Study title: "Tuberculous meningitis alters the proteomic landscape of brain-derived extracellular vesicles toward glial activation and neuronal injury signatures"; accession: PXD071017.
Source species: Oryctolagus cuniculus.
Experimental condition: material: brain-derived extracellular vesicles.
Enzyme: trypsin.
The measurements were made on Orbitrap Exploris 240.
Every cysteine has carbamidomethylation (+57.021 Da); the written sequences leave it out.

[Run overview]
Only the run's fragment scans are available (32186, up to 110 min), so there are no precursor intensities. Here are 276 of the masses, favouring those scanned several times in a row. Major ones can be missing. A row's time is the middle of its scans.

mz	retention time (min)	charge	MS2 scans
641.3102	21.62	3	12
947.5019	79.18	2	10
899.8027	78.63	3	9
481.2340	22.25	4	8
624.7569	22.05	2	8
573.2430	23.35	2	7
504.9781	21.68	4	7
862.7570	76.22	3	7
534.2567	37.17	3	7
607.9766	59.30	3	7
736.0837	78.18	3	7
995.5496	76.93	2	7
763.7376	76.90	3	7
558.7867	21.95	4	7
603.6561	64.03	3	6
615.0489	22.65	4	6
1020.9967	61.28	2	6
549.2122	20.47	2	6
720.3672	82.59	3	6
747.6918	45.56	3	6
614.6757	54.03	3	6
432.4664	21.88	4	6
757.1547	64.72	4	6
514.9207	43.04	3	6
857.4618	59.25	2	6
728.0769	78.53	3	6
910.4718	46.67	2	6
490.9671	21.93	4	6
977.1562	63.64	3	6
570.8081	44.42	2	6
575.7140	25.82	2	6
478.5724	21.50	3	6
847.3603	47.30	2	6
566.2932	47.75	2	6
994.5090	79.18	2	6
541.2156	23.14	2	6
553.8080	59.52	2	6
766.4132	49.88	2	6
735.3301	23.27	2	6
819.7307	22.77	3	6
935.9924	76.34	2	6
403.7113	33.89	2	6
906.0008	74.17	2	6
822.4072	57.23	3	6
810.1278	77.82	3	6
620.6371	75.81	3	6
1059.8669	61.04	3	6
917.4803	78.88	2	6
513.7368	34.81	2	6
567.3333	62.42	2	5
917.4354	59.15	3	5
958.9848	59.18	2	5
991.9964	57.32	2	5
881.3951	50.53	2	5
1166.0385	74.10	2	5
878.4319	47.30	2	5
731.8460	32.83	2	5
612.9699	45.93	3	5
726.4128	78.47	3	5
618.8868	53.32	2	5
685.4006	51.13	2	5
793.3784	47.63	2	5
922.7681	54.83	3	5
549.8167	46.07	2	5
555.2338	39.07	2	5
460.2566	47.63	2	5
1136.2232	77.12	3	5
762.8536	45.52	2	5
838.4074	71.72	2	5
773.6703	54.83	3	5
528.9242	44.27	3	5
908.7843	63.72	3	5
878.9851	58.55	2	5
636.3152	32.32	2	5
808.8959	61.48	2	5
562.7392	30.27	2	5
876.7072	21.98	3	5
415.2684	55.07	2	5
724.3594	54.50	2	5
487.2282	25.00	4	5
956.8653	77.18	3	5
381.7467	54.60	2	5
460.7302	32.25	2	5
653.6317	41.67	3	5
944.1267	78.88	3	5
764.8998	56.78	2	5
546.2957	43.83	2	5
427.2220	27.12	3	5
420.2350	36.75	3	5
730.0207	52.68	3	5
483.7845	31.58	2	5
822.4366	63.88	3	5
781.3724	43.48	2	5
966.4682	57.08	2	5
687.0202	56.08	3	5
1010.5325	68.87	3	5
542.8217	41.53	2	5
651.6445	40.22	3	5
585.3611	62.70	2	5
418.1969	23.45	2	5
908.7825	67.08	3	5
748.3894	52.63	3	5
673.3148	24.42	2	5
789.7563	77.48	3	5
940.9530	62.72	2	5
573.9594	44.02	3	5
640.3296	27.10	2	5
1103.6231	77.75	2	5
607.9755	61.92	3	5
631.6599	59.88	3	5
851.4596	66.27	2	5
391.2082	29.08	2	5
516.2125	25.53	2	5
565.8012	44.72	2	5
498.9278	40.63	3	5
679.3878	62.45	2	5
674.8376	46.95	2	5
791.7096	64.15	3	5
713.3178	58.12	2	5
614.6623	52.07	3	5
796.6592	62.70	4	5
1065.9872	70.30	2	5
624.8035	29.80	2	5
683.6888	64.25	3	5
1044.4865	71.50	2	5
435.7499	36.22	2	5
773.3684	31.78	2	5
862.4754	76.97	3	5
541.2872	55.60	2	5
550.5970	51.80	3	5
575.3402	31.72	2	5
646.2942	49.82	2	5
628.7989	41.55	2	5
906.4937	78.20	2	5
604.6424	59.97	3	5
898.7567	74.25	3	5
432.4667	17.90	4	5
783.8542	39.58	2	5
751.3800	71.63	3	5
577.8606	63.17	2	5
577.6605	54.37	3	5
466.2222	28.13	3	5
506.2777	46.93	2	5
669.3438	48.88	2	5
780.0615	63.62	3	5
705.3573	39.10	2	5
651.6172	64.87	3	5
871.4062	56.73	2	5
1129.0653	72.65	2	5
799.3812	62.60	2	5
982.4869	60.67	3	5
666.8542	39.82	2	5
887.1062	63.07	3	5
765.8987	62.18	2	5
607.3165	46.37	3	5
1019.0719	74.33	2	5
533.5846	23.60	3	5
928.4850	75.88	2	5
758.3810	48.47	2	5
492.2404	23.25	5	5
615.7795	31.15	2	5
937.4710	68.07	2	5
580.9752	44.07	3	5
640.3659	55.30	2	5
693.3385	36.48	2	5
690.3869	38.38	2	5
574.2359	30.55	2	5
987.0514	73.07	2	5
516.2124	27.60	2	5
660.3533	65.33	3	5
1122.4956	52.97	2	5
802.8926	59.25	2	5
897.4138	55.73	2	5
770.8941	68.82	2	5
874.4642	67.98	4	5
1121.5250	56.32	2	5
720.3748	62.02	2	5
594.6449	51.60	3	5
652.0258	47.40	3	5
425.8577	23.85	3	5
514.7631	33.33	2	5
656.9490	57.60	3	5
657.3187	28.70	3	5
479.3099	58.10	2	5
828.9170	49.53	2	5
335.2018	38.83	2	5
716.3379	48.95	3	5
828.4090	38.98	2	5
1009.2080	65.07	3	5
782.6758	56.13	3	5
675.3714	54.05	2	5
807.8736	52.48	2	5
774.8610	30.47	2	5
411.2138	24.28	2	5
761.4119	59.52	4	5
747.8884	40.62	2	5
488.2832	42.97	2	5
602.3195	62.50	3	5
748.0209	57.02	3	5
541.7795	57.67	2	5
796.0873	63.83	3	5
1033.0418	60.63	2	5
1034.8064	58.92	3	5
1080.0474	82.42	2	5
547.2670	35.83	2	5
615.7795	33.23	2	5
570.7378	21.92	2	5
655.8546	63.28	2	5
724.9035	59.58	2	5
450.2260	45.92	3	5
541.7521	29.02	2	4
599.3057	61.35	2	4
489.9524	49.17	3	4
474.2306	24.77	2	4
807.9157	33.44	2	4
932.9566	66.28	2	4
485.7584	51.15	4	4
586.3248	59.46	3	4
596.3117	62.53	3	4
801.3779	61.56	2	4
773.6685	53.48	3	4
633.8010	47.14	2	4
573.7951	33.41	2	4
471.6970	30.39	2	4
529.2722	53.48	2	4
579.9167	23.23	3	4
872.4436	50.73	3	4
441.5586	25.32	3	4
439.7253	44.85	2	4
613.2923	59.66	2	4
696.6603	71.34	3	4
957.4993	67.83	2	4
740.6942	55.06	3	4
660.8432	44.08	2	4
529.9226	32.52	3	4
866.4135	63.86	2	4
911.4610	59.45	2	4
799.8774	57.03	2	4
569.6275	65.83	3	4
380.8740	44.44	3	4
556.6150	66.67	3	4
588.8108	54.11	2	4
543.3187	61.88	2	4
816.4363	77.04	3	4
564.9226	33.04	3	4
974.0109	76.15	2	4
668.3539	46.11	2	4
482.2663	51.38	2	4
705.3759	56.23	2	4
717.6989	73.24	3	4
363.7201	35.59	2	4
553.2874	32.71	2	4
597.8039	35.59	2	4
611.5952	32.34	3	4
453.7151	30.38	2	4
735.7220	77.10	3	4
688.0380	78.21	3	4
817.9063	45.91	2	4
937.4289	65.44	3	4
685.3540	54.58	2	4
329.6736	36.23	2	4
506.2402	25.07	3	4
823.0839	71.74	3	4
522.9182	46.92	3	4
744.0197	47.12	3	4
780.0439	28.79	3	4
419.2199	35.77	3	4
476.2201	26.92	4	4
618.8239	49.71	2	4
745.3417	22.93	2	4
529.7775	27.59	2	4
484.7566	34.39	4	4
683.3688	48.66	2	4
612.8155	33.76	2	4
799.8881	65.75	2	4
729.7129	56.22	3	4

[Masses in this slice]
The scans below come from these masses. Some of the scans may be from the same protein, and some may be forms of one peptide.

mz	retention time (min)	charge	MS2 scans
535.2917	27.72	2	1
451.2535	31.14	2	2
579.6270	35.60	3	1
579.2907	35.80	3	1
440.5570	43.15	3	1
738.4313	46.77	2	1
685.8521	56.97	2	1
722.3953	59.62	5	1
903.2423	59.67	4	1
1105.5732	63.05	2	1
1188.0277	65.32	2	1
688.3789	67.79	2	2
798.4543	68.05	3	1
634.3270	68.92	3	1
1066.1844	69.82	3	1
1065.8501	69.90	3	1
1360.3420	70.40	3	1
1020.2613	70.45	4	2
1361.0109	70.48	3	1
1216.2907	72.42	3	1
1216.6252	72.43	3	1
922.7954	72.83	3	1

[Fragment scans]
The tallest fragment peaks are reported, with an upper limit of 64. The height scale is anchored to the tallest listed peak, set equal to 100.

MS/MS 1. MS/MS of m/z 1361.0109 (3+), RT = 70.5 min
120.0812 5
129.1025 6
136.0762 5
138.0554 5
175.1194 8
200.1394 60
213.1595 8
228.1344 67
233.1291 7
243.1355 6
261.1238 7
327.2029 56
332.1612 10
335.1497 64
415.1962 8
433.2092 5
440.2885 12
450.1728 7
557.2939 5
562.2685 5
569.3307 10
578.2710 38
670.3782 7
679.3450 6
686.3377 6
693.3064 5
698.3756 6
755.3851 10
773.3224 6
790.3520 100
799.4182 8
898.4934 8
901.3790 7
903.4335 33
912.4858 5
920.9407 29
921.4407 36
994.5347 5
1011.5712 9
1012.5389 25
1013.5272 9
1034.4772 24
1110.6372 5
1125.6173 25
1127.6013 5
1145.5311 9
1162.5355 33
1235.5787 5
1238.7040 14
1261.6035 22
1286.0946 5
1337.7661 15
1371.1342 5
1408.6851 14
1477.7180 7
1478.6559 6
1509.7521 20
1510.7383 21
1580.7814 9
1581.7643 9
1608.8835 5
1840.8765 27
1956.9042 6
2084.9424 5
Top candidate: NIVLEEGKEILVGDVGQTVEDPYATFVQMLPDKDCR with an M+3 precursor
Confidence in the match: very strong
Source protein: ADF-H domain-containing protein (A0A5F9C8D3)
Peak annotations: y6 (790.3520); b2 (228.1344); y2 (335.1497); a2 (200.1394); b3 (327.2029); y4 (578.2710); y15++ M+1 (921.4407); y7 (903.4335); y9 (1162.5355); y15++ (920.9407); y15 (1840.8765); b9 (1012.5389); b10 (1125.6173); y8 (1034.4772); y10 (1261.6035); b12 (1337.7661); y11 (1408.6851); b11 (1238.7040); b4 (440.2885); b5 (569.3307); internal PYA (332.1612); y1 (175.1194); internal IV (213.1595); y3 (450.1728); a6 (670.3782); internal PY-CO (233.1291); internal PY (261.1238); b6 (698.3756); y6-NH3 (773.3224); internal LE (243.1355); internal PYATFV (679.3450); y5 (693.3064); immonium Y (136.0762); internal PYAT (433.2092); y24++ (1371.1342); y17 (2084.9424); b15 (1608.8835); y21++ (1235.5787); immonium F (120.0812)

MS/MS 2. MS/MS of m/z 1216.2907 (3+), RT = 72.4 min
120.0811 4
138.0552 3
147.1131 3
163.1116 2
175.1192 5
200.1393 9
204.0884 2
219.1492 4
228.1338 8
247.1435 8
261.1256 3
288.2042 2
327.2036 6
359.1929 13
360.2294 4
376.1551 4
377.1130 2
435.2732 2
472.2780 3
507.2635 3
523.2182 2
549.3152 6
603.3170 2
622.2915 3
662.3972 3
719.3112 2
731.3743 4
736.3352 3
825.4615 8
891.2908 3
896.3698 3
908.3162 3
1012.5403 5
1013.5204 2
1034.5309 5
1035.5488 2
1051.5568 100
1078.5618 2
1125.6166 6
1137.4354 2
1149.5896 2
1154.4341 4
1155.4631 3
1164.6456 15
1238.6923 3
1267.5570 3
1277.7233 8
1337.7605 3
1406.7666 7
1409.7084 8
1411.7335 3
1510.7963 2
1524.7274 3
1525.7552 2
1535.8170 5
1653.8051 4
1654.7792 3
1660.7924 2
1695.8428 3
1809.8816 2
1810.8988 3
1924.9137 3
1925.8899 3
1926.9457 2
Top candidate: NIVLEEGKEILVGDVGQTVEDPYATFVQMLPDK
Confidence in the match: very strong
Source protein: ADF-H domain-containing protein (A0A5F9C8D3)
Peak annotations: y3 (359.1929); a2 (200.1393); y12 (1409.7084); b2 (228.1338); b10 (1125.6166); b3 (327.2036); b9 (1012.5403); y14 (1653.8051); y6 (731.3743); immonium F (120.0811); y4 (472.2780); b12 (1337.7605); y1 (147.1131); b11 (1238.6923); y13 (1524.7274); y9 (1078.5618); y10 (1149.5896); y5 (603.3170)
Probably mixed in: VFIM(ox)DNCEELIPEYLNFIR (2+), giving y1 (175.1192); b2 (247.1435); y2 (288.2042); b3 (360.2294); y3 (435.2732); b4 (507.2635); y4 (549.3152); b5 (622.2915); y5 (662.3972); b6 (736.3352); y6 (825.4615); b7 (896.3698); y8 (1051.5568); y9 (1164.6456); y10 (1277.7233); y11 (1406.7666); y12 (1535.8170); y13 (1695.8428); y14 (1809.8816); y15 (1924.9137)

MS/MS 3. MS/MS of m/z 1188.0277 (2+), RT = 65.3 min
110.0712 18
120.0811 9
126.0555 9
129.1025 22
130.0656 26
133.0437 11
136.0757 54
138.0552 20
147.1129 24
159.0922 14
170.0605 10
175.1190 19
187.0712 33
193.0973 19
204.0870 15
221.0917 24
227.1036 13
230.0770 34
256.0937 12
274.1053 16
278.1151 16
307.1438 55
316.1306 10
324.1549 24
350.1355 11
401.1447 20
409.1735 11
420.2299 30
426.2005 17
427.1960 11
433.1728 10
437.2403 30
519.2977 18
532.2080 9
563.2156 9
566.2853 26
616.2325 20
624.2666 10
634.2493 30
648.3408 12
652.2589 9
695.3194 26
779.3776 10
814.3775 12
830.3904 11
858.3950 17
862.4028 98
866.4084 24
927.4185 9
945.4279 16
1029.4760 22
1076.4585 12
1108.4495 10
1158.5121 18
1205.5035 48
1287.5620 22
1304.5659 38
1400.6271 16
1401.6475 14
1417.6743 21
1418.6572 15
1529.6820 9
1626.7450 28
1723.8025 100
Top candidate: GYGESSAPPEIEEYSMEVLCK
Confidence in the match: very strong
Source protein: Bifunctional epoxide hydrolase 2 (ADAM2, G1SQM2)
Peak annotations: y14 (1723.8025); y14++ (862.4028); y2 (307.1438); immonium Y (136.0757); internal GE (187.0712); b7-H2O (634.2493); y3 (420.2299); internal PPEI (437.2403); y13 (1626.7450); internal PPEIE (566.2853); y7 (866.4084); b2 (221.0917); internal PPE (324.1549); y1 (147.1129); y8 (1029.4760); y10 (1287.5620); y1-H2O (129.1025); a2 (193.0973); y4 (519.2977); y9 (1158.5121); b3 (278.1151); y11 (1400.6271); internal GES (274.1053); internal PE (227.1036); y5 (648.3408); internal GES-H2O (256.0937); internal YGE (350.1355); immonium C(cam) (133.0437); a7 (624.2666); y6 (779.3776); b7 (652.2589); b6-H2O (563.2156); y12 (1529.6820)

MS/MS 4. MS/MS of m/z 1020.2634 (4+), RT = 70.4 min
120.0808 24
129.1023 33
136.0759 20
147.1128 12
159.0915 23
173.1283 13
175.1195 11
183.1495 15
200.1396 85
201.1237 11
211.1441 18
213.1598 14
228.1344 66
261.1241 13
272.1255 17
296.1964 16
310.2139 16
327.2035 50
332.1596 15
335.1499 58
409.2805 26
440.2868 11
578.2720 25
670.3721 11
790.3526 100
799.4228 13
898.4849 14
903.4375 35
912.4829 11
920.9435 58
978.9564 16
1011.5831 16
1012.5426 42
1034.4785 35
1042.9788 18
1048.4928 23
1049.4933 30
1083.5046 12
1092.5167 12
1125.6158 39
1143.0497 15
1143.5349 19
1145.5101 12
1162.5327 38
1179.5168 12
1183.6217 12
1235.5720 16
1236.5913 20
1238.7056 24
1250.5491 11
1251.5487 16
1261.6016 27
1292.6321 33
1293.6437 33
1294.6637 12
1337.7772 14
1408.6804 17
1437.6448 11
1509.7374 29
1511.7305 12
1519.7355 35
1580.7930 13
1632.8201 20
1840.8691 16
Relative to scan 2, the neutral mass is about 431.17 Da heavier. Shared peaks include scan 2's b2, b3, b9, b10, b11 and b12. Moved by the same mass: that scan's y3 to 790.3526 (y6 here), y4 to 903.4375 (y7 here), y5 to 1034.4785 (y8 here), y6 to 1162.5327 (y9 here), y9 to 1509.7374 (y12 here).
Top candidate: NIVLEEGKEILVGDVGQTVEDPYATFVQMLPDKDCR
Confidence in the match: very strong
Source protein: ADF-H domain-containing protein (A0A5F9C8D3)
Peak annotations: y6 (790.3526); a2 (200.1396); b2 (228.1344); y2 (335.1499); y15++ (920.9435); b3 (327.2035); b9 (1012.5426); b10 (1125.6158); y9 (1162.5327); y7 (903.4375); y8 (1034.4785); y12 (1509.7374); y10 (1261.6016); y4 (578.2720); b11 (1238.7056); immonium F (120.0808); immonium Y (136.0759); y17++ (1042.9788); y11 (1408.6804); internal VGD (272.1255); y15 (1840.8691); y21++ (1235.5720); internal PYA (332.1596); y19++ (1143.0497); b12 (1337.7772); internal IV (213.1598); internal TV-CO (173.1283); internal PY (261.1241); y18++ (1092.5167); y9-NH3 (1145.5101); y18-H2O++ (1083.5046); y1 (175.1195); internal TV (201.1237); b4 (440.2868)
Probably mixed in: LPVVIGGLLDVDCSEDVIK (2+), giving y1 (147.1128); b2 (211.1441); b3 (310.2139); b4 (409.2805); y10 (1179.5168); y14 (1519.7355); y15 (1632.8201)

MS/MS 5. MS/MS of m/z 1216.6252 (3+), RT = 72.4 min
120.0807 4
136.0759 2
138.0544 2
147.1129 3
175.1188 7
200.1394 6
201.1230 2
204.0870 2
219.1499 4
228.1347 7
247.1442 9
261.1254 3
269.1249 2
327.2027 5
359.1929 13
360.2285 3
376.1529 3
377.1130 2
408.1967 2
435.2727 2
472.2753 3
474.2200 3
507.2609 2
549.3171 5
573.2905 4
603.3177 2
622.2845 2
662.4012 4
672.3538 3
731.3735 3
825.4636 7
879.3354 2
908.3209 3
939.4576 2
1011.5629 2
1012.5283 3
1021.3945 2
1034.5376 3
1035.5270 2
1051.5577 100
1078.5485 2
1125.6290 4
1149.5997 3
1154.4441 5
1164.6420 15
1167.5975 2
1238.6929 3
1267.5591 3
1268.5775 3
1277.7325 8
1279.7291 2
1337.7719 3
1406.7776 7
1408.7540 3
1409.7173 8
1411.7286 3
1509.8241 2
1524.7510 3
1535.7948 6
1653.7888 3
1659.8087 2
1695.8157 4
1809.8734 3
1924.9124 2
Top candidate: NIVLEEGKEILVGDVGQTVEDPYATFVQMLPDK with an M+1 precursor
Confidence in the match: very strong
Source protein: ADF-H domain-containing protein (A0A5F9C8D3)
Peak annotations: y3 (359.1929); y12 (1409.7173); b2 (228.1347); a2 (200.1394); b3 (327.2027); b10 (1125.6290); immonium F (120.0807); b12 (1337.7719); y1 (147.1129); b11 (1238.6929); y14 (1653.7888); y6 (731.3735); internal DPY (376.1529); y10 (1149.5997); b9 (1012.5283); y4 (472.2753); y13 (1524.7510); y5 (603.3177); immonium Y (136.0759); b14 (1509.8241); y9 (1078.5485)

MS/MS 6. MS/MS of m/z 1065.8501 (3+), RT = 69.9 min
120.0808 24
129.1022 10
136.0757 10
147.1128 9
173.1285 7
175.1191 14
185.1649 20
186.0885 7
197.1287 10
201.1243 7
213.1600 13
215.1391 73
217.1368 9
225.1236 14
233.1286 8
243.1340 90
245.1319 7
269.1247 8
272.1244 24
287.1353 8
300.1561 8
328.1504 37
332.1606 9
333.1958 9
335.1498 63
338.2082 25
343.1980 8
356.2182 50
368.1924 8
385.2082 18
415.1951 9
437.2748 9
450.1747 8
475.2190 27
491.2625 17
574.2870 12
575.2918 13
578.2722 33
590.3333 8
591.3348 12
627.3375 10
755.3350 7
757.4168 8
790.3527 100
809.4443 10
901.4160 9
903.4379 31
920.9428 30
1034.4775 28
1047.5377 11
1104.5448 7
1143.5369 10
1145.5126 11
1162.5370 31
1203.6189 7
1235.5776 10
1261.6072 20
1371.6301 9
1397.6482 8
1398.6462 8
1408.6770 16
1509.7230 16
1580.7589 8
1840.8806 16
Against scan 4, the neutral mass is about 882.50 Da lighter. Recurring here: scan 4's y8, y9, y10, y11, y12, y15, y15++ and y21++. Shifted by that mass: scan 4's b11 to 356.2182 (b3 here).
Top candidate: EILVGDVGQTVEDPYATFVQMLPDKDCR
Confidence in the match: very strong
Source protein: ADF-H domain-containing protein (A0A5F9C8D3)
Peak annotations: y6 (790.3527); b2 (243.1340); a2 (215.1391); y2 (335.1498); b3 (356.2182); y4 (578.2722); y7 (903.4379); y9 (1162.5370); y15++ (920.9428); y8 (1034.4775); b3-H2O (338.2082); internal VGD (272.1244); immonium F (120.0808); internal LV-CO (185.1649); y10 (1261.6072); internal LVGD (385.2082); y12 (1509.7230); y15 (1840.8806); y11 (1408.6770); b2-H2O (225.1236); y1 (175.1191); internal LV (213.1600); y9-NH3 (1145.5126); immonium Y (136.0757); y21++ (1235.5776); b6 (627.3375); internal ML-CO (217.1368); internal PYA (332.1606); b4-H2O (437.2748); y3 (450.1747); y13 (1580.7589); internal GQT-H2O (269.1247); internal GQT (287.1353); internal ML (245.1319); internal TV (201.1243); internal TV-CO (173.1285); internal GQ (186.0885)

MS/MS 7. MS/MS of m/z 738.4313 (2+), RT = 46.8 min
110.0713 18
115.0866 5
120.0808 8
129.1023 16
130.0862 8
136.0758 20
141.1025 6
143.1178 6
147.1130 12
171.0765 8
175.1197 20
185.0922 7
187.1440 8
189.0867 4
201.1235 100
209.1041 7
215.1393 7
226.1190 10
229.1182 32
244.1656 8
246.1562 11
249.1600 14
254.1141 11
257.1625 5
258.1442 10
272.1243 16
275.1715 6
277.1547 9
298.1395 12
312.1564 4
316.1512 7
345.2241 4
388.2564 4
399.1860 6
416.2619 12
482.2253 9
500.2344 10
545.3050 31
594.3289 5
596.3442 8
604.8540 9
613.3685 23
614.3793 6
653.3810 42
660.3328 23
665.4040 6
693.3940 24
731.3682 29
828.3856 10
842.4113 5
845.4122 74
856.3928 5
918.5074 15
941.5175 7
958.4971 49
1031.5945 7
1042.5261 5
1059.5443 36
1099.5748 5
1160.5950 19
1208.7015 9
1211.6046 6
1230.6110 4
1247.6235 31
Top candidate: VAPPGLTQVPQIQK
Confidence in the match: strong
Source protein: Sodium/potassium-transporting ATPase subunit beta-1 (ATP1B1, Q9TT37)
Peak annotations: y12++ (653.3810); y5 (613.3685); y1-H2O (129.1023); y1 (147.1130); y2-NH3 (258.1442); y11 (1208.7015); y11++ (604.8540); y1-NH3 (130.0862); y5-NH3 (596.3442); y2 (275.1715); a2 (143.1178); y2-H2O (257.1625); y3 (388.2564)

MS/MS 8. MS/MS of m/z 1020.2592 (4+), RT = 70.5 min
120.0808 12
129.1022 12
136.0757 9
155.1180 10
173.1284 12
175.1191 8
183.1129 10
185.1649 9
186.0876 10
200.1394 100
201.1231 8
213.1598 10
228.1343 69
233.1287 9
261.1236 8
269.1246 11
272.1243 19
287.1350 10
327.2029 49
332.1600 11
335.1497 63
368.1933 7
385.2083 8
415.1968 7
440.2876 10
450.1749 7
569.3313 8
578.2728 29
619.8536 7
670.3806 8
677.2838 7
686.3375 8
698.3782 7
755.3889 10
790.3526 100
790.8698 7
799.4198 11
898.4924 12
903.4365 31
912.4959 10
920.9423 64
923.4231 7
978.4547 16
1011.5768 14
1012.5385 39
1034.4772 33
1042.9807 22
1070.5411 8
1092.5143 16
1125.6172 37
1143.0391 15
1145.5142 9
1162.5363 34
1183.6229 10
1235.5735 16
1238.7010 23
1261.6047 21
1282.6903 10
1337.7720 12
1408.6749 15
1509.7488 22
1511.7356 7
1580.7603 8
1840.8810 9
The same precursor as scan 4 and at about the same time. Recurring here: scan 4's y10, y11, y15, y15++, y17++, y18++, y19++ and y21++.
Top candidate: NIVLEEGKEILVGDVGQTVEDPYATFVQMLPDKDCR
Confidence in the match: very strong
Source protein: ADF-H domain-containing protein (A0A5F9C8D3)
Peak annotations: a2 (200.1394); y6 (790.3526); b2 (228.1343); y15++ (920.9423); y2 (335.1497); b3 (327.2029); b9 (1012.5385); b10 (1125.6172); y9 (1162.5363); y8 (1034.4772); y7 (903.4365); y4 (578.2728); b11 (1238.7010); y17++ (1042.9807); y10 (1261.6047); internal VGD (272.1243); y18++ (1092.5143); y16++ (978.4547); y21++ (1235.5735); y19++ (1143.0391); y11 (1408.6749); internal TV-CO (173.1284); immonium F (120.0808); b12 (1337.7720); internal PYA (332.1600); internal GQT-H2O (269.1246); internal GQ (186.0876); internal IV (213.1598); b4 (440.2876); b7 (755.3889); internal TV-H2O (183.1129); internal GQT (287.1350); y9-NH3 (1145.5142); internal PY-CO (233.1287); internal IV-CO (185.1649); y15 (1840.8810); immonium Y (136.0757); internal TV (201.1231); b5 (569.3313); internal PY (261.1236); a6 (670.3806); internal LVGD (385.2083); y13 (1580.7603); y1 (175.1191); y3 (450.1749); b6 (698.3782); b11++ (619.8536)

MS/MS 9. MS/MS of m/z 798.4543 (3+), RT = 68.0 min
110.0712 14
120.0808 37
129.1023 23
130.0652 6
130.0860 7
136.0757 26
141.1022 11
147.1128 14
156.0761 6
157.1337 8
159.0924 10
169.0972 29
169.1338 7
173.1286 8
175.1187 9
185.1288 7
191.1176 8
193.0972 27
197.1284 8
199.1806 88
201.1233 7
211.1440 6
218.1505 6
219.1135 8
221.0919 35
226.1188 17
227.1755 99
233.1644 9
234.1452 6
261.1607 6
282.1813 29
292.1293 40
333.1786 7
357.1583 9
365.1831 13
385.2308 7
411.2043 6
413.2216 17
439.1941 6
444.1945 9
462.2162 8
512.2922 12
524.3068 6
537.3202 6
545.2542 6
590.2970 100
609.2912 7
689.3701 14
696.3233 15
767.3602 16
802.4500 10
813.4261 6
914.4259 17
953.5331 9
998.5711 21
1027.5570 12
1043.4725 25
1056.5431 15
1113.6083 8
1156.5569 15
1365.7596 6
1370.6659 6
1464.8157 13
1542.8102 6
Top candidate: ILIPALMVTAEKDPVLVPQMSK
Confidence in the match: very strong
Source protein: Bifunctional epoxide hydrolase 2 (ADAM2, G1SQM2)
Peak annotations: y5 (590.2970); b2 (227.1755); a2 (199.1806); internal IPA (282.1813); y1-H2O (129.1023); y9 (998.5711); internal PALM (413.2216); y1 (147.1128); y6 (689.3701); y3 (365.1831); y19++ (1027.5570); internal PALMV (512.2922); y7 (802.4500); internal PQMS (444.1945); internal PQM (357.1583); y10 (1113.6083); y1-NH3 (130.0860); y14 (1542.8102); y2 (234.1452)
Probably mixed in: GYAFIEFASFEDAK (2+), giving y2 (218.1505); b2 (221.0919); b3 (292.1293); y3 (333.1786); y4 (462.2162); y5 (609.2912); y6 (696.3233); y7 (767.3602); y8 (914.4259); y9 (1043.4725); y10 (1156.5569)

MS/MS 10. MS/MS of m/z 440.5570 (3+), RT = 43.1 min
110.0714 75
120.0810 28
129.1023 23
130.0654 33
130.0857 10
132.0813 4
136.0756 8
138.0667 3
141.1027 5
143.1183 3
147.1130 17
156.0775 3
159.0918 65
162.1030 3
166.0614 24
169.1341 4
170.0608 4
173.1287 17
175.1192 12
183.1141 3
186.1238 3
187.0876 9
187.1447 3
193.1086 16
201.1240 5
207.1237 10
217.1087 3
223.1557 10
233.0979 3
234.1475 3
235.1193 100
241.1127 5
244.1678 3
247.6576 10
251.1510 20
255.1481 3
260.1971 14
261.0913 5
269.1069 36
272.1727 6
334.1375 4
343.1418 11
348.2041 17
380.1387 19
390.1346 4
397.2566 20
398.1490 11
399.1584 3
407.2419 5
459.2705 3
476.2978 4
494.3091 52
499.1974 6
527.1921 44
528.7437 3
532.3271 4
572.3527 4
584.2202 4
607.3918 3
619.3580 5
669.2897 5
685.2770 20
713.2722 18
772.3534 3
Top candidate: HMEEWIPHLK
Confidence in the match: very strong
Source protein: Bifunctional epoxide hydrolase 2 (ADAM2, G1SQM2)
Peak annotations: internal PH (235.1193); immonium H (110.0714); immonium W (159.0918); y4 (494.3091); b4 (527.1921); b2 (269.1069); y1-H2O (129.1023); a5 (685.2770); internal HL (251.1510); y3 (397.2566); b3-H2O (380.1387); b5 (713.2722); y1 (147.1130); internal IPH (348.2041); y2 (260.1971); b3 (398.1490); internal HL-CO (223.1557); y1-NH3 (130.0857); y4++ (247.6576); internal PH-CO (207.1237); a4 (499.1974); a2 (241.1127); internal ME (261.0913); internal MEE (390.1346); y4-H2O (476.2978); internal ME-CO (233.0979); y5 (607.3918)

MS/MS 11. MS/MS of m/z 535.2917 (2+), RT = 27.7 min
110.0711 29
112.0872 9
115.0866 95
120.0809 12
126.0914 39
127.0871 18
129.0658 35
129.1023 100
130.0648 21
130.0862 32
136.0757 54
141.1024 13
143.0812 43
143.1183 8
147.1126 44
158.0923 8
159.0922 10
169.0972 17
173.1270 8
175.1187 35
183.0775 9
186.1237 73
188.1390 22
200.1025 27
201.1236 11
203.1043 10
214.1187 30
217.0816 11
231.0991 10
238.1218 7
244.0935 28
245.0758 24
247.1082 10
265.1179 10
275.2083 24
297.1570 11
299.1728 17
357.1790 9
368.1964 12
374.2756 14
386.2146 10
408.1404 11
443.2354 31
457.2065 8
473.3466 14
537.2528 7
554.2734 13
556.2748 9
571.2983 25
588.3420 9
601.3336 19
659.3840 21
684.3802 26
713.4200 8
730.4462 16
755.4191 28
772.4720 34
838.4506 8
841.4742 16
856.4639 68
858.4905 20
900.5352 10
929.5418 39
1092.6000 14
Top candidate: NVTAIQGPGGR
Confidence in the match: very strong
Source protein: Isocitrate dehydrogenase [NAD] subunit, mitochondrial (IDH3A, A0A5F9DEX9)
Peak annotations: a2 (186.1237); y9 (856.4639); y1 (175.1187); y5 (443.2354); b2 (214.1187); y8 (755.4191); y6 (571.2983); internal IQG (299.1728); y6-NH3 (554.2734); b4-H2O (368.1964); b3-H2O (297.1570); y4 (386.2146); immonium R-NH3 (112.0872); y1-NH3 (158.0923); b9 (838.4506)

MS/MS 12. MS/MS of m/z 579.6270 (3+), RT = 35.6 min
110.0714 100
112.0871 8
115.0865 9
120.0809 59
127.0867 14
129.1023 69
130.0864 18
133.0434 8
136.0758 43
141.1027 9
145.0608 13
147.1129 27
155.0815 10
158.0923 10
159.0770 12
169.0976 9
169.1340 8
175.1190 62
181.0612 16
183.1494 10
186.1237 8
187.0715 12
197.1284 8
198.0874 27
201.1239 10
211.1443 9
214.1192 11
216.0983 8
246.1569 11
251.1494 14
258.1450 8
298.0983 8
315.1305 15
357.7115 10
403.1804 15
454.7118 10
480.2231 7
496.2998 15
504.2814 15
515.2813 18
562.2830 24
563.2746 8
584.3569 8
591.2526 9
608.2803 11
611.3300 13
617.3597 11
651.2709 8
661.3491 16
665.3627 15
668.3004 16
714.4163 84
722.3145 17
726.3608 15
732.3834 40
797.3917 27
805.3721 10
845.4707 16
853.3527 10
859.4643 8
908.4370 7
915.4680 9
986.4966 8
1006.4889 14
Top candidate: CHKPVQASYFETLR with an M+1 precursor
Confidence in the match: moderate
Source protein: Nudix hydrolase 3 (NUDT3, G1T5B9), if the peptide is right
Peak annotations: immonium H (110.0714); y1 (175.1190); immonium F (120.0809); immonium Y (136.0758); y5 (665.3627); y1-NH3 (158.0923); y7 (915.4680); b2 (298.0983); a1 (133.0434); y8 (986.4966); immonium R-NH3 (112.0871); y3-H2O++ (186.1237); b8 (908.4370)

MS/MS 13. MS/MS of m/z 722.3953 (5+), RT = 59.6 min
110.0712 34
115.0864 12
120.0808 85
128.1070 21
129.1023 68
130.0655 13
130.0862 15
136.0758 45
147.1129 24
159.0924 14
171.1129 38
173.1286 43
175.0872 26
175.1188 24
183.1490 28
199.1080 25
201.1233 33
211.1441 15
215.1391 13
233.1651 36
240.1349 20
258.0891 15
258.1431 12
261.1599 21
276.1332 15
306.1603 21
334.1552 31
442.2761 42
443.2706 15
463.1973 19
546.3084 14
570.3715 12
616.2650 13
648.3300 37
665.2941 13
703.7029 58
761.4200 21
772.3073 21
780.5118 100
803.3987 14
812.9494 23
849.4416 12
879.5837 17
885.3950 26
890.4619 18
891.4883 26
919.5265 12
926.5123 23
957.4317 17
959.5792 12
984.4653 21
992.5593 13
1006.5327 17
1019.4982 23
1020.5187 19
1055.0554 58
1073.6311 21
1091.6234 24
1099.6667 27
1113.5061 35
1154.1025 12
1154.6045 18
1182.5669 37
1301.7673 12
Top candidate: VTGVQLLHATAPLPTPCNLSDVSHGYVPIKPGLR
Confidence in the match: strong
Source protein: Bifunctional epoxide hydrolase 2 (ADAM2, G1SQM2)
Peak annotations: y7 (780.5118); y19++ (1055.0554); y19+++ (703.7029); immonium Y (136.0758); a2 (173.1286); y4 (442.2761); internal GL (171.1129); immonium H (110.0712); b2 (201.1233); internal PL-CO (183.1490); y10 (1099.6667); internal PT (199.1080); y1 (175.1188); b11 (1091.6234); y15++ (812.9494); y17++ (926.5123); b11-H2O (1073.6311); b3-H2O (240.1349); y21++ M+1 (1154.6045); y18++ (1006.5327); y8 (879.5837); internal PC (258.0891); internal PL (211.1441); b11++ (546.3084); y21++ (1154.1025); b3 (258.1431); y5 (570.3715); b9 (919.5265); b13 (1301.7673)
Probably mixed in: FLYEELGLDSTR (2+), giving b2 (261.1599); y6 (648.3300); y7 (761.4200); y8 (890.4619); y9 (1019.4982); y10 (1182.5669)

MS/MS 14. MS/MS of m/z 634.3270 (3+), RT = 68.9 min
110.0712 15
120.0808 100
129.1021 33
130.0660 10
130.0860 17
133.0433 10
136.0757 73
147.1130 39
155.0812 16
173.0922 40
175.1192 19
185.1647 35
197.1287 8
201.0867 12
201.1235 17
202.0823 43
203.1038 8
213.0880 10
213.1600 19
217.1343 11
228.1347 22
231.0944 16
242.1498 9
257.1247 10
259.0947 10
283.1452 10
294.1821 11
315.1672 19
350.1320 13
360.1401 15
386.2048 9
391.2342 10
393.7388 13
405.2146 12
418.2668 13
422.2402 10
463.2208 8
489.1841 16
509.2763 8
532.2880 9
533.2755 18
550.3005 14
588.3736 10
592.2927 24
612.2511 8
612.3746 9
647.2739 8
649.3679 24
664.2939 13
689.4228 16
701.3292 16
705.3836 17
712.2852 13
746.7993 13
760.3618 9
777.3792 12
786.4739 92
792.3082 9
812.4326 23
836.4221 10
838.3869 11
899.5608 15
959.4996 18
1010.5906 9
Top candidate: IVTEEEIQFYVQQFK
Confidence in the match: very strong
Source protein: Bifunctional epoxide hydrolase 2 (ADAM2, G1SQM2)
Peak annotations: immonium F (120.0808); immonium Y (136.0757); y1 (147.1130); a2 (185.1647); y1-H2O (129.1021); y5 (649.3679); y6 (812.4326); b2 (213.1600); y7 (959.4996); y4-NH3 (533.2755); y1-NH3 (130.0860); internal TEEE (489.1841); b6 (701.3292); internal TEE (360.1401); y4 (550.3005); y3-NH3 (405.2146); y2 (294.1821); y3 (422.2402); y4-H2O (532.2880)

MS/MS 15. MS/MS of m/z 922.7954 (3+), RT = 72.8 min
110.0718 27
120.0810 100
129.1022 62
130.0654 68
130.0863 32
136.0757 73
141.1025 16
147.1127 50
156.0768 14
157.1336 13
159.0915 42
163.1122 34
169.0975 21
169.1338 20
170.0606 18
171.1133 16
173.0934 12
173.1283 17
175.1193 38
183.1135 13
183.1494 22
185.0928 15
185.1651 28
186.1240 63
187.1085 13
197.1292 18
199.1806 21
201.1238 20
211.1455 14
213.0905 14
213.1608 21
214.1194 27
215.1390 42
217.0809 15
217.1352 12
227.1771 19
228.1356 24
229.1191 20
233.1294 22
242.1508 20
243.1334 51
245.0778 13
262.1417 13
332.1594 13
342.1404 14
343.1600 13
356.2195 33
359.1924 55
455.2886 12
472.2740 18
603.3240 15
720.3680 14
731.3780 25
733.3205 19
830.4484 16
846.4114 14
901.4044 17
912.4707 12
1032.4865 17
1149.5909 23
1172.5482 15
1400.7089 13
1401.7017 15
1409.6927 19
Top candidate: EILVGDVGQTVEDPYATFVQMLPDK with an M+2 precursor
Confidence in the match: weak
Alternative assignments: EILVGDVGQ(deam)TVEDPYATFVQMLPDK with an M+1 precursor [weak]
The extra dalton could be deamidation or an isotope peak.
Source protein: ADF-H domain-containing protein (A0A5F9C8D3)
Peak annotations, taking the likeliest candidate: immonium F (120.0810); immonium Y (136.0757); y1-H2O (129.1022); y3 (359.1924); b2 (243.1334); y1 (147.1127); a2 (215.1390); b3 (356.2195); y1-NH3 (130.0863); y6 (731.3780); y10 (1149.5909); y12 (1409.6927); y4 (472.2740); y7 (830.4484); y5 (603.3240); internal PYA (332.1594); y2 (262.1417); b4 (455.2886)

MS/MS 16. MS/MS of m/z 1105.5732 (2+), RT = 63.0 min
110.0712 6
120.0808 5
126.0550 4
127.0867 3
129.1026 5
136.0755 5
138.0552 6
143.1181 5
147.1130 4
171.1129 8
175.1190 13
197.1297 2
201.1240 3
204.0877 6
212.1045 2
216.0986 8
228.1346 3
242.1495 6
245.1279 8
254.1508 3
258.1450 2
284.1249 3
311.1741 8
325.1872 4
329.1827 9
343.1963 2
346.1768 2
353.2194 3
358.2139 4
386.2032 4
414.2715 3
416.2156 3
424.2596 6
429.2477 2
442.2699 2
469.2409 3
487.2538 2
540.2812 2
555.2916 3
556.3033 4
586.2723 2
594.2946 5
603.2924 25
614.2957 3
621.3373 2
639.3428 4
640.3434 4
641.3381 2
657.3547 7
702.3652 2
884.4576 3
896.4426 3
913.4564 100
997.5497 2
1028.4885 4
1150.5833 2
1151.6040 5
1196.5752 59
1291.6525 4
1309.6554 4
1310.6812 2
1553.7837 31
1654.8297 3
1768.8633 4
Top candidate: AVASLNTPFIPADPNVPAMER
Confidence in the match: very strong
Source protein: Bifunctional epoxide hydrolase 2 (ADAM2, G1SQM2)
Peak annotations: y8 (913.4564); y11 (1196.5752); y14 (1553.7837); y5 (603.2924); y1 (175.1190); b4 (329.1827); b4-H2O (311.1741); internal PF (245.1279); b2 (171.1129); internal NT (216.0986); b7 (657.3547); b3 (242.1495); b5-H2O (424.2596); immonium F (120.0808); a2 (143.1181); b6 (556.3033); internal ASLN (386.2032); y12 (1309.6554); y16 (1768.8633); y9 (1028.4885); b7-H2O (639.3428); internal PFI (358.2139); y12-H2O (1291.6525); internal PAD (284.1249); b9-NH3 (884.4576); y15 (1654.8297); internal SLNT (416.2156); y8-NH3 (896.4426); a5 (414.2715); internal SL (201.1240); internal LN (228.1346); internal FIPA (429.2477); internal VAS (258.1450); b10-NH3 (997.5497); y5-NH3 (586.2723); y6 (702.3652); internal TPF (346.1768); internal VP (197.1297); internal PN (212.1045); b5 (442.2699)

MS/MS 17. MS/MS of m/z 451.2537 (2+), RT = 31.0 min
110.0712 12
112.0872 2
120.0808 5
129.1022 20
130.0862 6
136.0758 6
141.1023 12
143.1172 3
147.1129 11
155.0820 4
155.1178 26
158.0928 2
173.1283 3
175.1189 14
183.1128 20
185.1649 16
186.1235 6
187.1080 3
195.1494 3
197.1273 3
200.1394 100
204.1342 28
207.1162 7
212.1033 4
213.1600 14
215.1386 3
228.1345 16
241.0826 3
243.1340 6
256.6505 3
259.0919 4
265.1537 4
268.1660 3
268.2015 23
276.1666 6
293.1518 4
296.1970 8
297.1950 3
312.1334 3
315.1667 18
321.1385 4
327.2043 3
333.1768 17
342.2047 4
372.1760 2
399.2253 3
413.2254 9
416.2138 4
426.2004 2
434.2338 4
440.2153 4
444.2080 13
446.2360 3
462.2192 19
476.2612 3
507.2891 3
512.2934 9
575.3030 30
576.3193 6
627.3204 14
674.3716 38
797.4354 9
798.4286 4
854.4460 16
Relative to scan 2, the neutral mass is about 2745.36 Da lighter. Shared peaks include that scan's b2, b3 and y1.
Top candidate: NIVLEEGK
Confidence in the match: very strong
Source protein: ADF-H domain-containing protein (A0A5F9C8D3)
Peak annotations: a2 (200.1394); y6 (674.3716); y5 (575.3030); y2 (204.1342); y1-H2O (129.1022); y4 (462.2192); y3-H2O (315.1667); y3 (333.1768); b2 (228.1345); internal IV-CO (185.1649); internal IV (213.1600); y4-H2O (444.2080); y1 (147.1129); y2-H2O (186.1235); y1-NH3 (130.0862); internal LE (243.1340); internal VLE (342.2047); internal EE (259.0919); internal LE-CO (215.1386); y2-NH3 (187.1080); internal EE-H2O (241.0826); b3 (327.2043); internal LEE (372.1760)

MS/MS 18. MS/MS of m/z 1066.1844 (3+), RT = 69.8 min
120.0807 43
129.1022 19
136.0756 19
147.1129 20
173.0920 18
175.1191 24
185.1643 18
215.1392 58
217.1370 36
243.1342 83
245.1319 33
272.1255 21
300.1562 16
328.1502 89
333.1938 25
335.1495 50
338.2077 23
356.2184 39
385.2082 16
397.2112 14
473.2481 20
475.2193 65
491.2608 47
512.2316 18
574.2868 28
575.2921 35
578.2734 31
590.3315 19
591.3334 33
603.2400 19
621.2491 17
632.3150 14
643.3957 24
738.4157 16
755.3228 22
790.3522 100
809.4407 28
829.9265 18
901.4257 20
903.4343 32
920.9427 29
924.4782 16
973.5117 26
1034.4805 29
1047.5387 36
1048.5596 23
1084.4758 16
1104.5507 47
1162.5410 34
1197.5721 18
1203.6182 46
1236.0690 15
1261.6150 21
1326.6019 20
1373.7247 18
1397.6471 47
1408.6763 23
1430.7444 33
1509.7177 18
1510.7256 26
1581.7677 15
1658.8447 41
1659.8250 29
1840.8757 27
Top candidate: EILVGDVGQTVEDPYATFVQMLPDKDCR with an M+1 precursor
Confidence in the match: moderate
Alternative assignments: EILVGDVGQ(deam)TVEDPYATFVQMLPDKDCR [very weak]
The extra dalton could be deamidation or an isotope peak.
Source protein: ADF-H domain-containing protein (A0A5F9C8D3)
Peak annotations, taking the likeliest candidate: y6 (790.3522); b2 (243.1342); a2 (215.1392); y2 (335.1495); immonium F (120.0807); b3 (356.2184); y9 (1162.5410); y7 (903.4343); y4 (578.2734); y8 (1034.4805); y15++ (920.9427); y15 (1840.8757); y12 M+1 (1510.7256); y1 (175.1191); b3-H2O (338.2077); y11 (1408.6763); internal VGD (272.1255); y10 (1261.6150); immonium Y (136.0756); y12 (1509.7177); internal LVGD (385.2082)

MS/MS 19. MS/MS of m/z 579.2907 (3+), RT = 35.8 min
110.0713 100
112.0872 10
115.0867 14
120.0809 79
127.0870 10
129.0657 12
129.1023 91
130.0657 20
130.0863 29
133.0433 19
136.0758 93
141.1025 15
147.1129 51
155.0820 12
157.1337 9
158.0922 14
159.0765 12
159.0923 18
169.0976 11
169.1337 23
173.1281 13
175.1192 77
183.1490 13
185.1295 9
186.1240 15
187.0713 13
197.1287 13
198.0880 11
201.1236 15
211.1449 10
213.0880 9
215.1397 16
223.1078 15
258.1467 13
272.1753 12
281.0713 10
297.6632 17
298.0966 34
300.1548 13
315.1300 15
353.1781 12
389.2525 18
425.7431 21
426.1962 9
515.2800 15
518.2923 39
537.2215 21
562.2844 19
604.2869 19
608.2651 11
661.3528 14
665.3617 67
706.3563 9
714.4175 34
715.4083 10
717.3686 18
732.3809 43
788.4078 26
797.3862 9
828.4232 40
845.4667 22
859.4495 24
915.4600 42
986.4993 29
Top candidate: CHKPVQASYFETLR
Confidence in the match: very strong
Source protein: Nudix hydrolase 3 (NUDT3, G1T5B9)
Peak annotations: immonium H (110.0713); immonium Y (136.0758); immonium F (120.0809); y1 (175.1192); y5 (665.3617); y7 (915.4600); y6 (828.4232); y4 (518.2923); b2 (298.0966); y8 (986.4993); y13++ (788.4078); internal PV-CO (169.1337); a1 (133.0433); y3 (389.2525); internal TL (215.1397); y3-H2O++ (186.1240); y1-NH3 (158.0922); internal PV (197.1287); internal AS (159.0765); immonium R-NH3 (112.0872); b3 (426.1962)

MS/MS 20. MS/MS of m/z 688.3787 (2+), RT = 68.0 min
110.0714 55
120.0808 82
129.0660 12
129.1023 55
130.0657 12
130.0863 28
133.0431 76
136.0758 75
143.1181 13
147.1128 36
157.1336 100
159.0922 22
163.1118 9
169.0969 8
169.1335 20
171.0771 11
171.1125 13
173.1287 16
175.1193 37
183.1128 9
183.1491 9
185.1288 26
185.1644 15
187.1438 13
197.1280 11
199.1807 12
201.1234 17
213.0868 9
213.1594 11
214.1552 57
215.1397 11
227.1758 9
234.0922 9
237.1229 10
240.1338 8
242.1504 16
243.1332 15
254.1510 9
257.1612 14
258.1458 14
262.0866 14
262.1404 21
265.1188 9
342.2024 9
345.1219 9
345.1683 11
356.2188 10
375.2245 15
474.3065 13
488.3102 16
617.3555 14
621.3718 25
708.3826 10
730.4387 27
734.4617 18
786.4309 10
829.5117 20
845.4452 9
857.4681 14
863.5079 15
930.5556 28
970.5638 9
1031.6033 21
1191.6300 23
Top candidate: AICTTVLELLDK
Confidence in the match: very strong
Source protein: 14-3-3 protein theta (YWHAQ, G1SZD6)
Peak annotations: a2 (157.1336); immonium C(cam) (133.0431); y1-H2O (129.1023); y1 (147.1128); y8 (930.5556); y1-NH3 (130.0863); y6 (730.4387); b2 (185.1288); y10 (1191.6300); y2 (262.1404); y9 (1031.6033); y7 (829.5117); y4 (488.3102); y3 (375.2245); y5 (617.3555); internal LEL (356.2188); internal VLE (342.2024)

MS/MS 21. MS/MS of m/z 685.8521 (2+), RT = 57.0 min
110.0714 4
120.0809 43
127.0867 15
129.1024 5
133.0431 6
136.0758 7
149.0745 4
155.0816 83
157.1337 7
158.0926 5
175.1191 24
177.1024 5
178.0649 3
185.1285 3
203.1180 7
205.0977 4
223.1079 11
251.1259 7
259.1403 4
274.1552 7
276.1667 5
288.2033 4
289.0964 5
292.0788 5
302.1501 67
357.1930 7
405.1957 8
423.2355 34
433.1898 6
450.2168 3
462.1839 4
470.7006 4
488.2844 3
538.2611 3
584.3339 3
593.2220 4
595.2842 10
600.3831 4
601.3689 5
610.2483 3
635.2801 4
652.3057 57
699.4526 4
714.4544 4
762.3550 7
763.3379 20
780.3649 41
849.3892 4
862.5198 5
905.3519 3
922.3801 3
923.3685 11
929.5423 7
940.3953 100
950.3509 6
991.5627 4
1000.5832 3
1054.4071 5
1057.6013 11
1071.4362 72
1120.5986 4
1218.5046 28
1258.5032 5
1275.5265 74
Top candidate: SYEEYVVNIVR
Confidence in the match: strong
Source protein: Sodium/potassium-transporting ATPase subunit beta-1 (ATP1B1, Q9TT37)
Peak annotations: y1 (175.1191); a2 (223.1079); immonium Y (136.0758); y7 (862.5198); y1-NH3 (158.0926); y9 (1120.5986); y5 (600.3831); y6 (699.4526); y8 (991.5627)
Probably mixed in: ALQGASQIIAEIR (2+), giving b2 (185.1285); y2 (288.2033); y4 (488.2844); y5 (601.3689); y6 (714.4544); y8 (929.5423); y9 (1000.5832); y10 (1057.6013)

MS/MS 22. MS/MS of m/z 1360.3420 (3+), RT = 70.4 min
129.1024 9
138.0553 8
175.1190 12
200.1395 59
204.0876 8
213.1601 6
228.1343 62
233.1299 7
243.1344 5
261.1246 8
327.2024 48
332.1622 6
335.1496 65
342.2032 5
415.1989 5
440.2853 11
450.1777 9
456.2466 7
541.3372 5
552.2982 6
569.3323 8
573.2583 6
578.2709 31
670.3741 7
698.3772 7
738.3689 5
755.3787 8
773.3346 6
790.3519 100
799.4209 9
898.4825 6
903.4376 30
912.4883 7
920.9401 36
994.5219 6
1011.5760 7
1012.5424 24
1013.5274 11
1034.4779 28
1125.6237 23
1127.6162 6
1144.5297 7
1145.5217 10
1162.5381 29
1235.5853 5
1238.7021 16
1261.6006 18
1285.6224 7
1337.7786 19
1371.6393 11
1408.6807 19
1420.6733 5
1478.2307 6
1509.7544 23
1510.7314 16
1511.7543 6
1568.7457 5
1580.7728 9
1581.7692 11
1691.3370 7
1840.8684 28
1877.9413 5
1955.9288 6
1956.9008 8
Top candidate: NIVLEEGKEILVGDVGQTVEDPYATFVQMLPDKDCR with an M+1 precursor
Confidence in the match: moderate
Alternative assignments: NIVLEEGKEILVGDVGQ(deam)TVEDPYATFVQMLPDKDCR [very weak]
The extra dalton could be deamidation or an isotope peak.
Source protein: ADF-H domain-containing protein (A0A5F9C8D3)
Peak annotations, taking the likeliest candidate: y6 (790.3519); y2 (335.1496); b2 (228.1343); a2 (200.1395); b3 (327.2024); y15++ (920.9401); y4 (578.2709); y7 (903.4376); y9 (1162.5381); y15 (1840.8684); y8 (1034.4779); b9 (1012.5424); b10 (1125.6237); y11 (1408.6807); b12 (1337.7786); y10 (1261.6006); b11 (1238.7021); y1 (175.1190); b4 (440.2853); y13 M+1 (1581.7692); y9-NH3 (1145.5217); y3 (450.1777); y13 (1580.7728); b5 (569.3323); internal PY (261.1246); b7 (755.3787); y9-H2O (1144.5297); internal PY-CO (233.1299); a6 (670.3741); b6 (698.3772); internal PYA (332.1622); b9-H2O (994.5219); internal IV (213.1601); b5-NH3 (552.2982); y6-NH3 (773.3346); y16 (1955.9288); y9-NH3++ (573.2583); internal LE (243.1344); y25++ (1420.6733); y21++ (1235.5853); b7-NH3 (738.3689); a5 (541.3372); internal VLE (342.2032)

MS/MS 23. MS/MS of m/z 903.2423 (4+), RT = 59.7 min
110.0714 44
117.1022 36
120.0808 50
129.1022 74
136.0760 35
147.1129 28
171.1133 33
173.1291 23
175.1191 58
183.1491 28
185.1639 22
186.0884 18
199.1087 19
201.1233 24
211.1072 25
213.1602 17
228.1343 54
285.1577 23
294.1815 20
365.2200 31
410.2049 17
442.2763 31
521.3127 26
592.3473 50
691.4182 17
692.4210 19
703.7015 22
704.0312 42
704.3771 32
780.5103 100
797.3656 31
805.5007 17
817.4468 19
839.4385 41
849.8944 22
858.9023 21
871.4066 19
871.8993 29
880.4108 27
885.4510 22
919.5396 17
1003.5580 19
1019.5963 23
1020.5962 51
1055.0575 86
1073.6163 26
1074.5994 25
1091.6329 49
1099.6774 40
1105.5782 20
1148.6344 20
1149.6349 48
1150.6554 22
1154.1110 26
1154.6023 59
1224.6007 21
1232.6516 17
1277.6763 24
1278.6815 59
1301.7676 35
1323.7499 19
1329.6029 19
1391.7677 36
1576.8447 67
Top candidate: VTGVQLLHATAPLPTPCNLSDVSHGYVPIKPGLR with an M+2 precursor
Confidence in the match: strong
Source protein: Bifunctional epoxide hydrolase 2 (ADAM2, G1SQM2)
Peak annotations: y7 (780.5103); y19++ (1055.0575); y1 (175.1191); b10 (1020.5962); b11 (1091.6329); immonium H (110.0714); y19+++ M+1 (704.0312); y10 (1099.6774); immonium Y (136.0760); b13 (1301.7676); y4 (442.2763); y21++ (1154.1110); b11-H2O (1073.6163); b11-NH3 (1074.5994); b2 (201.1233); a2 (173.1291); internal GVQ (285.1577); y19+++ (703.7015); y20++ (1105.5782); y12 (1323.7499); b10-NH3 (1003.5580); b9 (919.5396)

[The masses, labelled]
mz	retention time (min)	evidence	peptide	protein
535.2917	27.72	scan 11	NVTAIQGPGGR	IDH3A
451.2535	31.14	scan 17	NIVLEEGK	ADF-H domain-containing protein (A0A5F9C8D3)
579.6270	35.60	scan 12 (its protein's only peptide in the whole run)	CHKPVQASYFETLR with an M+1 precursor (uncertain)	NUDT3, if the peptide is right (rests on one peptide)
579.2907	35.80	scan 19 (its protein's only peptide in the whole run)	CHKPVQASYFETLR	NUDT3 (rests on one peptide)
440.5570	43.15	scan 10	HMEEWIPHLK	ADAM2
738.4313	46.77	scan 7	VAPPGLTQVPQIQK	ATP1B1
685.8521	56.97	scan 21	SYEEYVVNIVR	ATP1B1
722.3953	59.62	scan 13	VTGVQLLHATAPLPTPCNLSDVSHGYVPIKPGLR	ADAM2
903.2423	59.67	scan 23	VTGVQLLHATAPLPTPCNLSDVSHGYVPIKPGLR with an M+2 precursor	ADAM2
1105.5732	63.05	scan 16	AVASLNTPFIPADPNVPAMER	ADAM2
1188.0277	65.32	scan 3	GYGESSAPPEIEEYSMEVLCK	ADAM2
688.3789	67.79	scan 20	AICTTVLELLDK	YWHAQ
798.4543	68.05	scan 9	ILIPALMVTAEKDPVLVPQMSK	ADAM2
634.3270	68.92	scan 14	IVTEEEIQFYVQQFK	ADAM2
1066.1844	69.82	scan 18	EILVGDVGQTVEDPYATFVQMLPDKDCR with an M+1 precursor (uncertain)	ADF-H domain-containing protein (A0A5F9C8D3)
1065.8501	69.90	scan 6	EILVGDVGQTVEDPYATFVQMLPDKDCR	ADF-H domain-containing protein (A0A5F9C8D3)
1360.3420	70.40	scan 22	NIVLEEGKEILVGDVGQTVEDPYATFVQMLPDKDCR with an M+1 precursor (uncertain)	ADF-H domain-containing protein (A0A5F9C8D3)
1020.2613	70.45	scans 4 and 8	NIVLEEGKEILVGDVGQTVEDPYATFVQMLPDKDCR	ADF-H domain-containing protein (A0A5F9C8D3)
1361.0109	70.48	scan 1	NIVLEEGKEILVGDVGQTVEDPYATFVQMLPDKDCR with an M+3 precursor	ADF-H domain-containing protein (A0A5F9C8D3)
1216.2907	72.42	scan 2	NIVLEEGKEILVGDVGQTVEDPYATFVQMLPDK	ADF-H domain-containing protein (A0A5F9C8D3)
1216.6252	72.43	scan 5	NIVLEEGKEILVGDVGQTVEDPYATFVQMLPDK with an M+1 precursor	ADF-H domain-containing protein (A0A5F9C8D3)
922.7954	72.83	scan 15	EILVGDVGQTVEDPYATFVQMLPDK with an M+2 precursor (uncertain)	ADF-H domain-containing protein (A0A5F9C8D3)

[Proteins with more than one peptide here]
- Scans 1, 2, 4, 5, 6, 8, 15, 17, 18 and 22: 5 peptides of ADF-H domain-containing protein (A0A5F9C8D3). These scans cover residues 46-81 of its 156 residues.
- Scans 3, 9, 10, 13, 14, 16 and 23: 6 peptides of Bifunctional epoxide hydrolase 2 (ADAM2, G1SQM2). These scans cover residues 216-249, 295-315, 354-374, 441-455 and 484-515 of its 611 residues.
- Scans 7 and 21: 2 peptides of Sodium/potassium-transporting ATPase subunit beta-1 (ATP1B1, Q9TT37). These scans cover residues 72-85 and 97-107 of its 303 residues.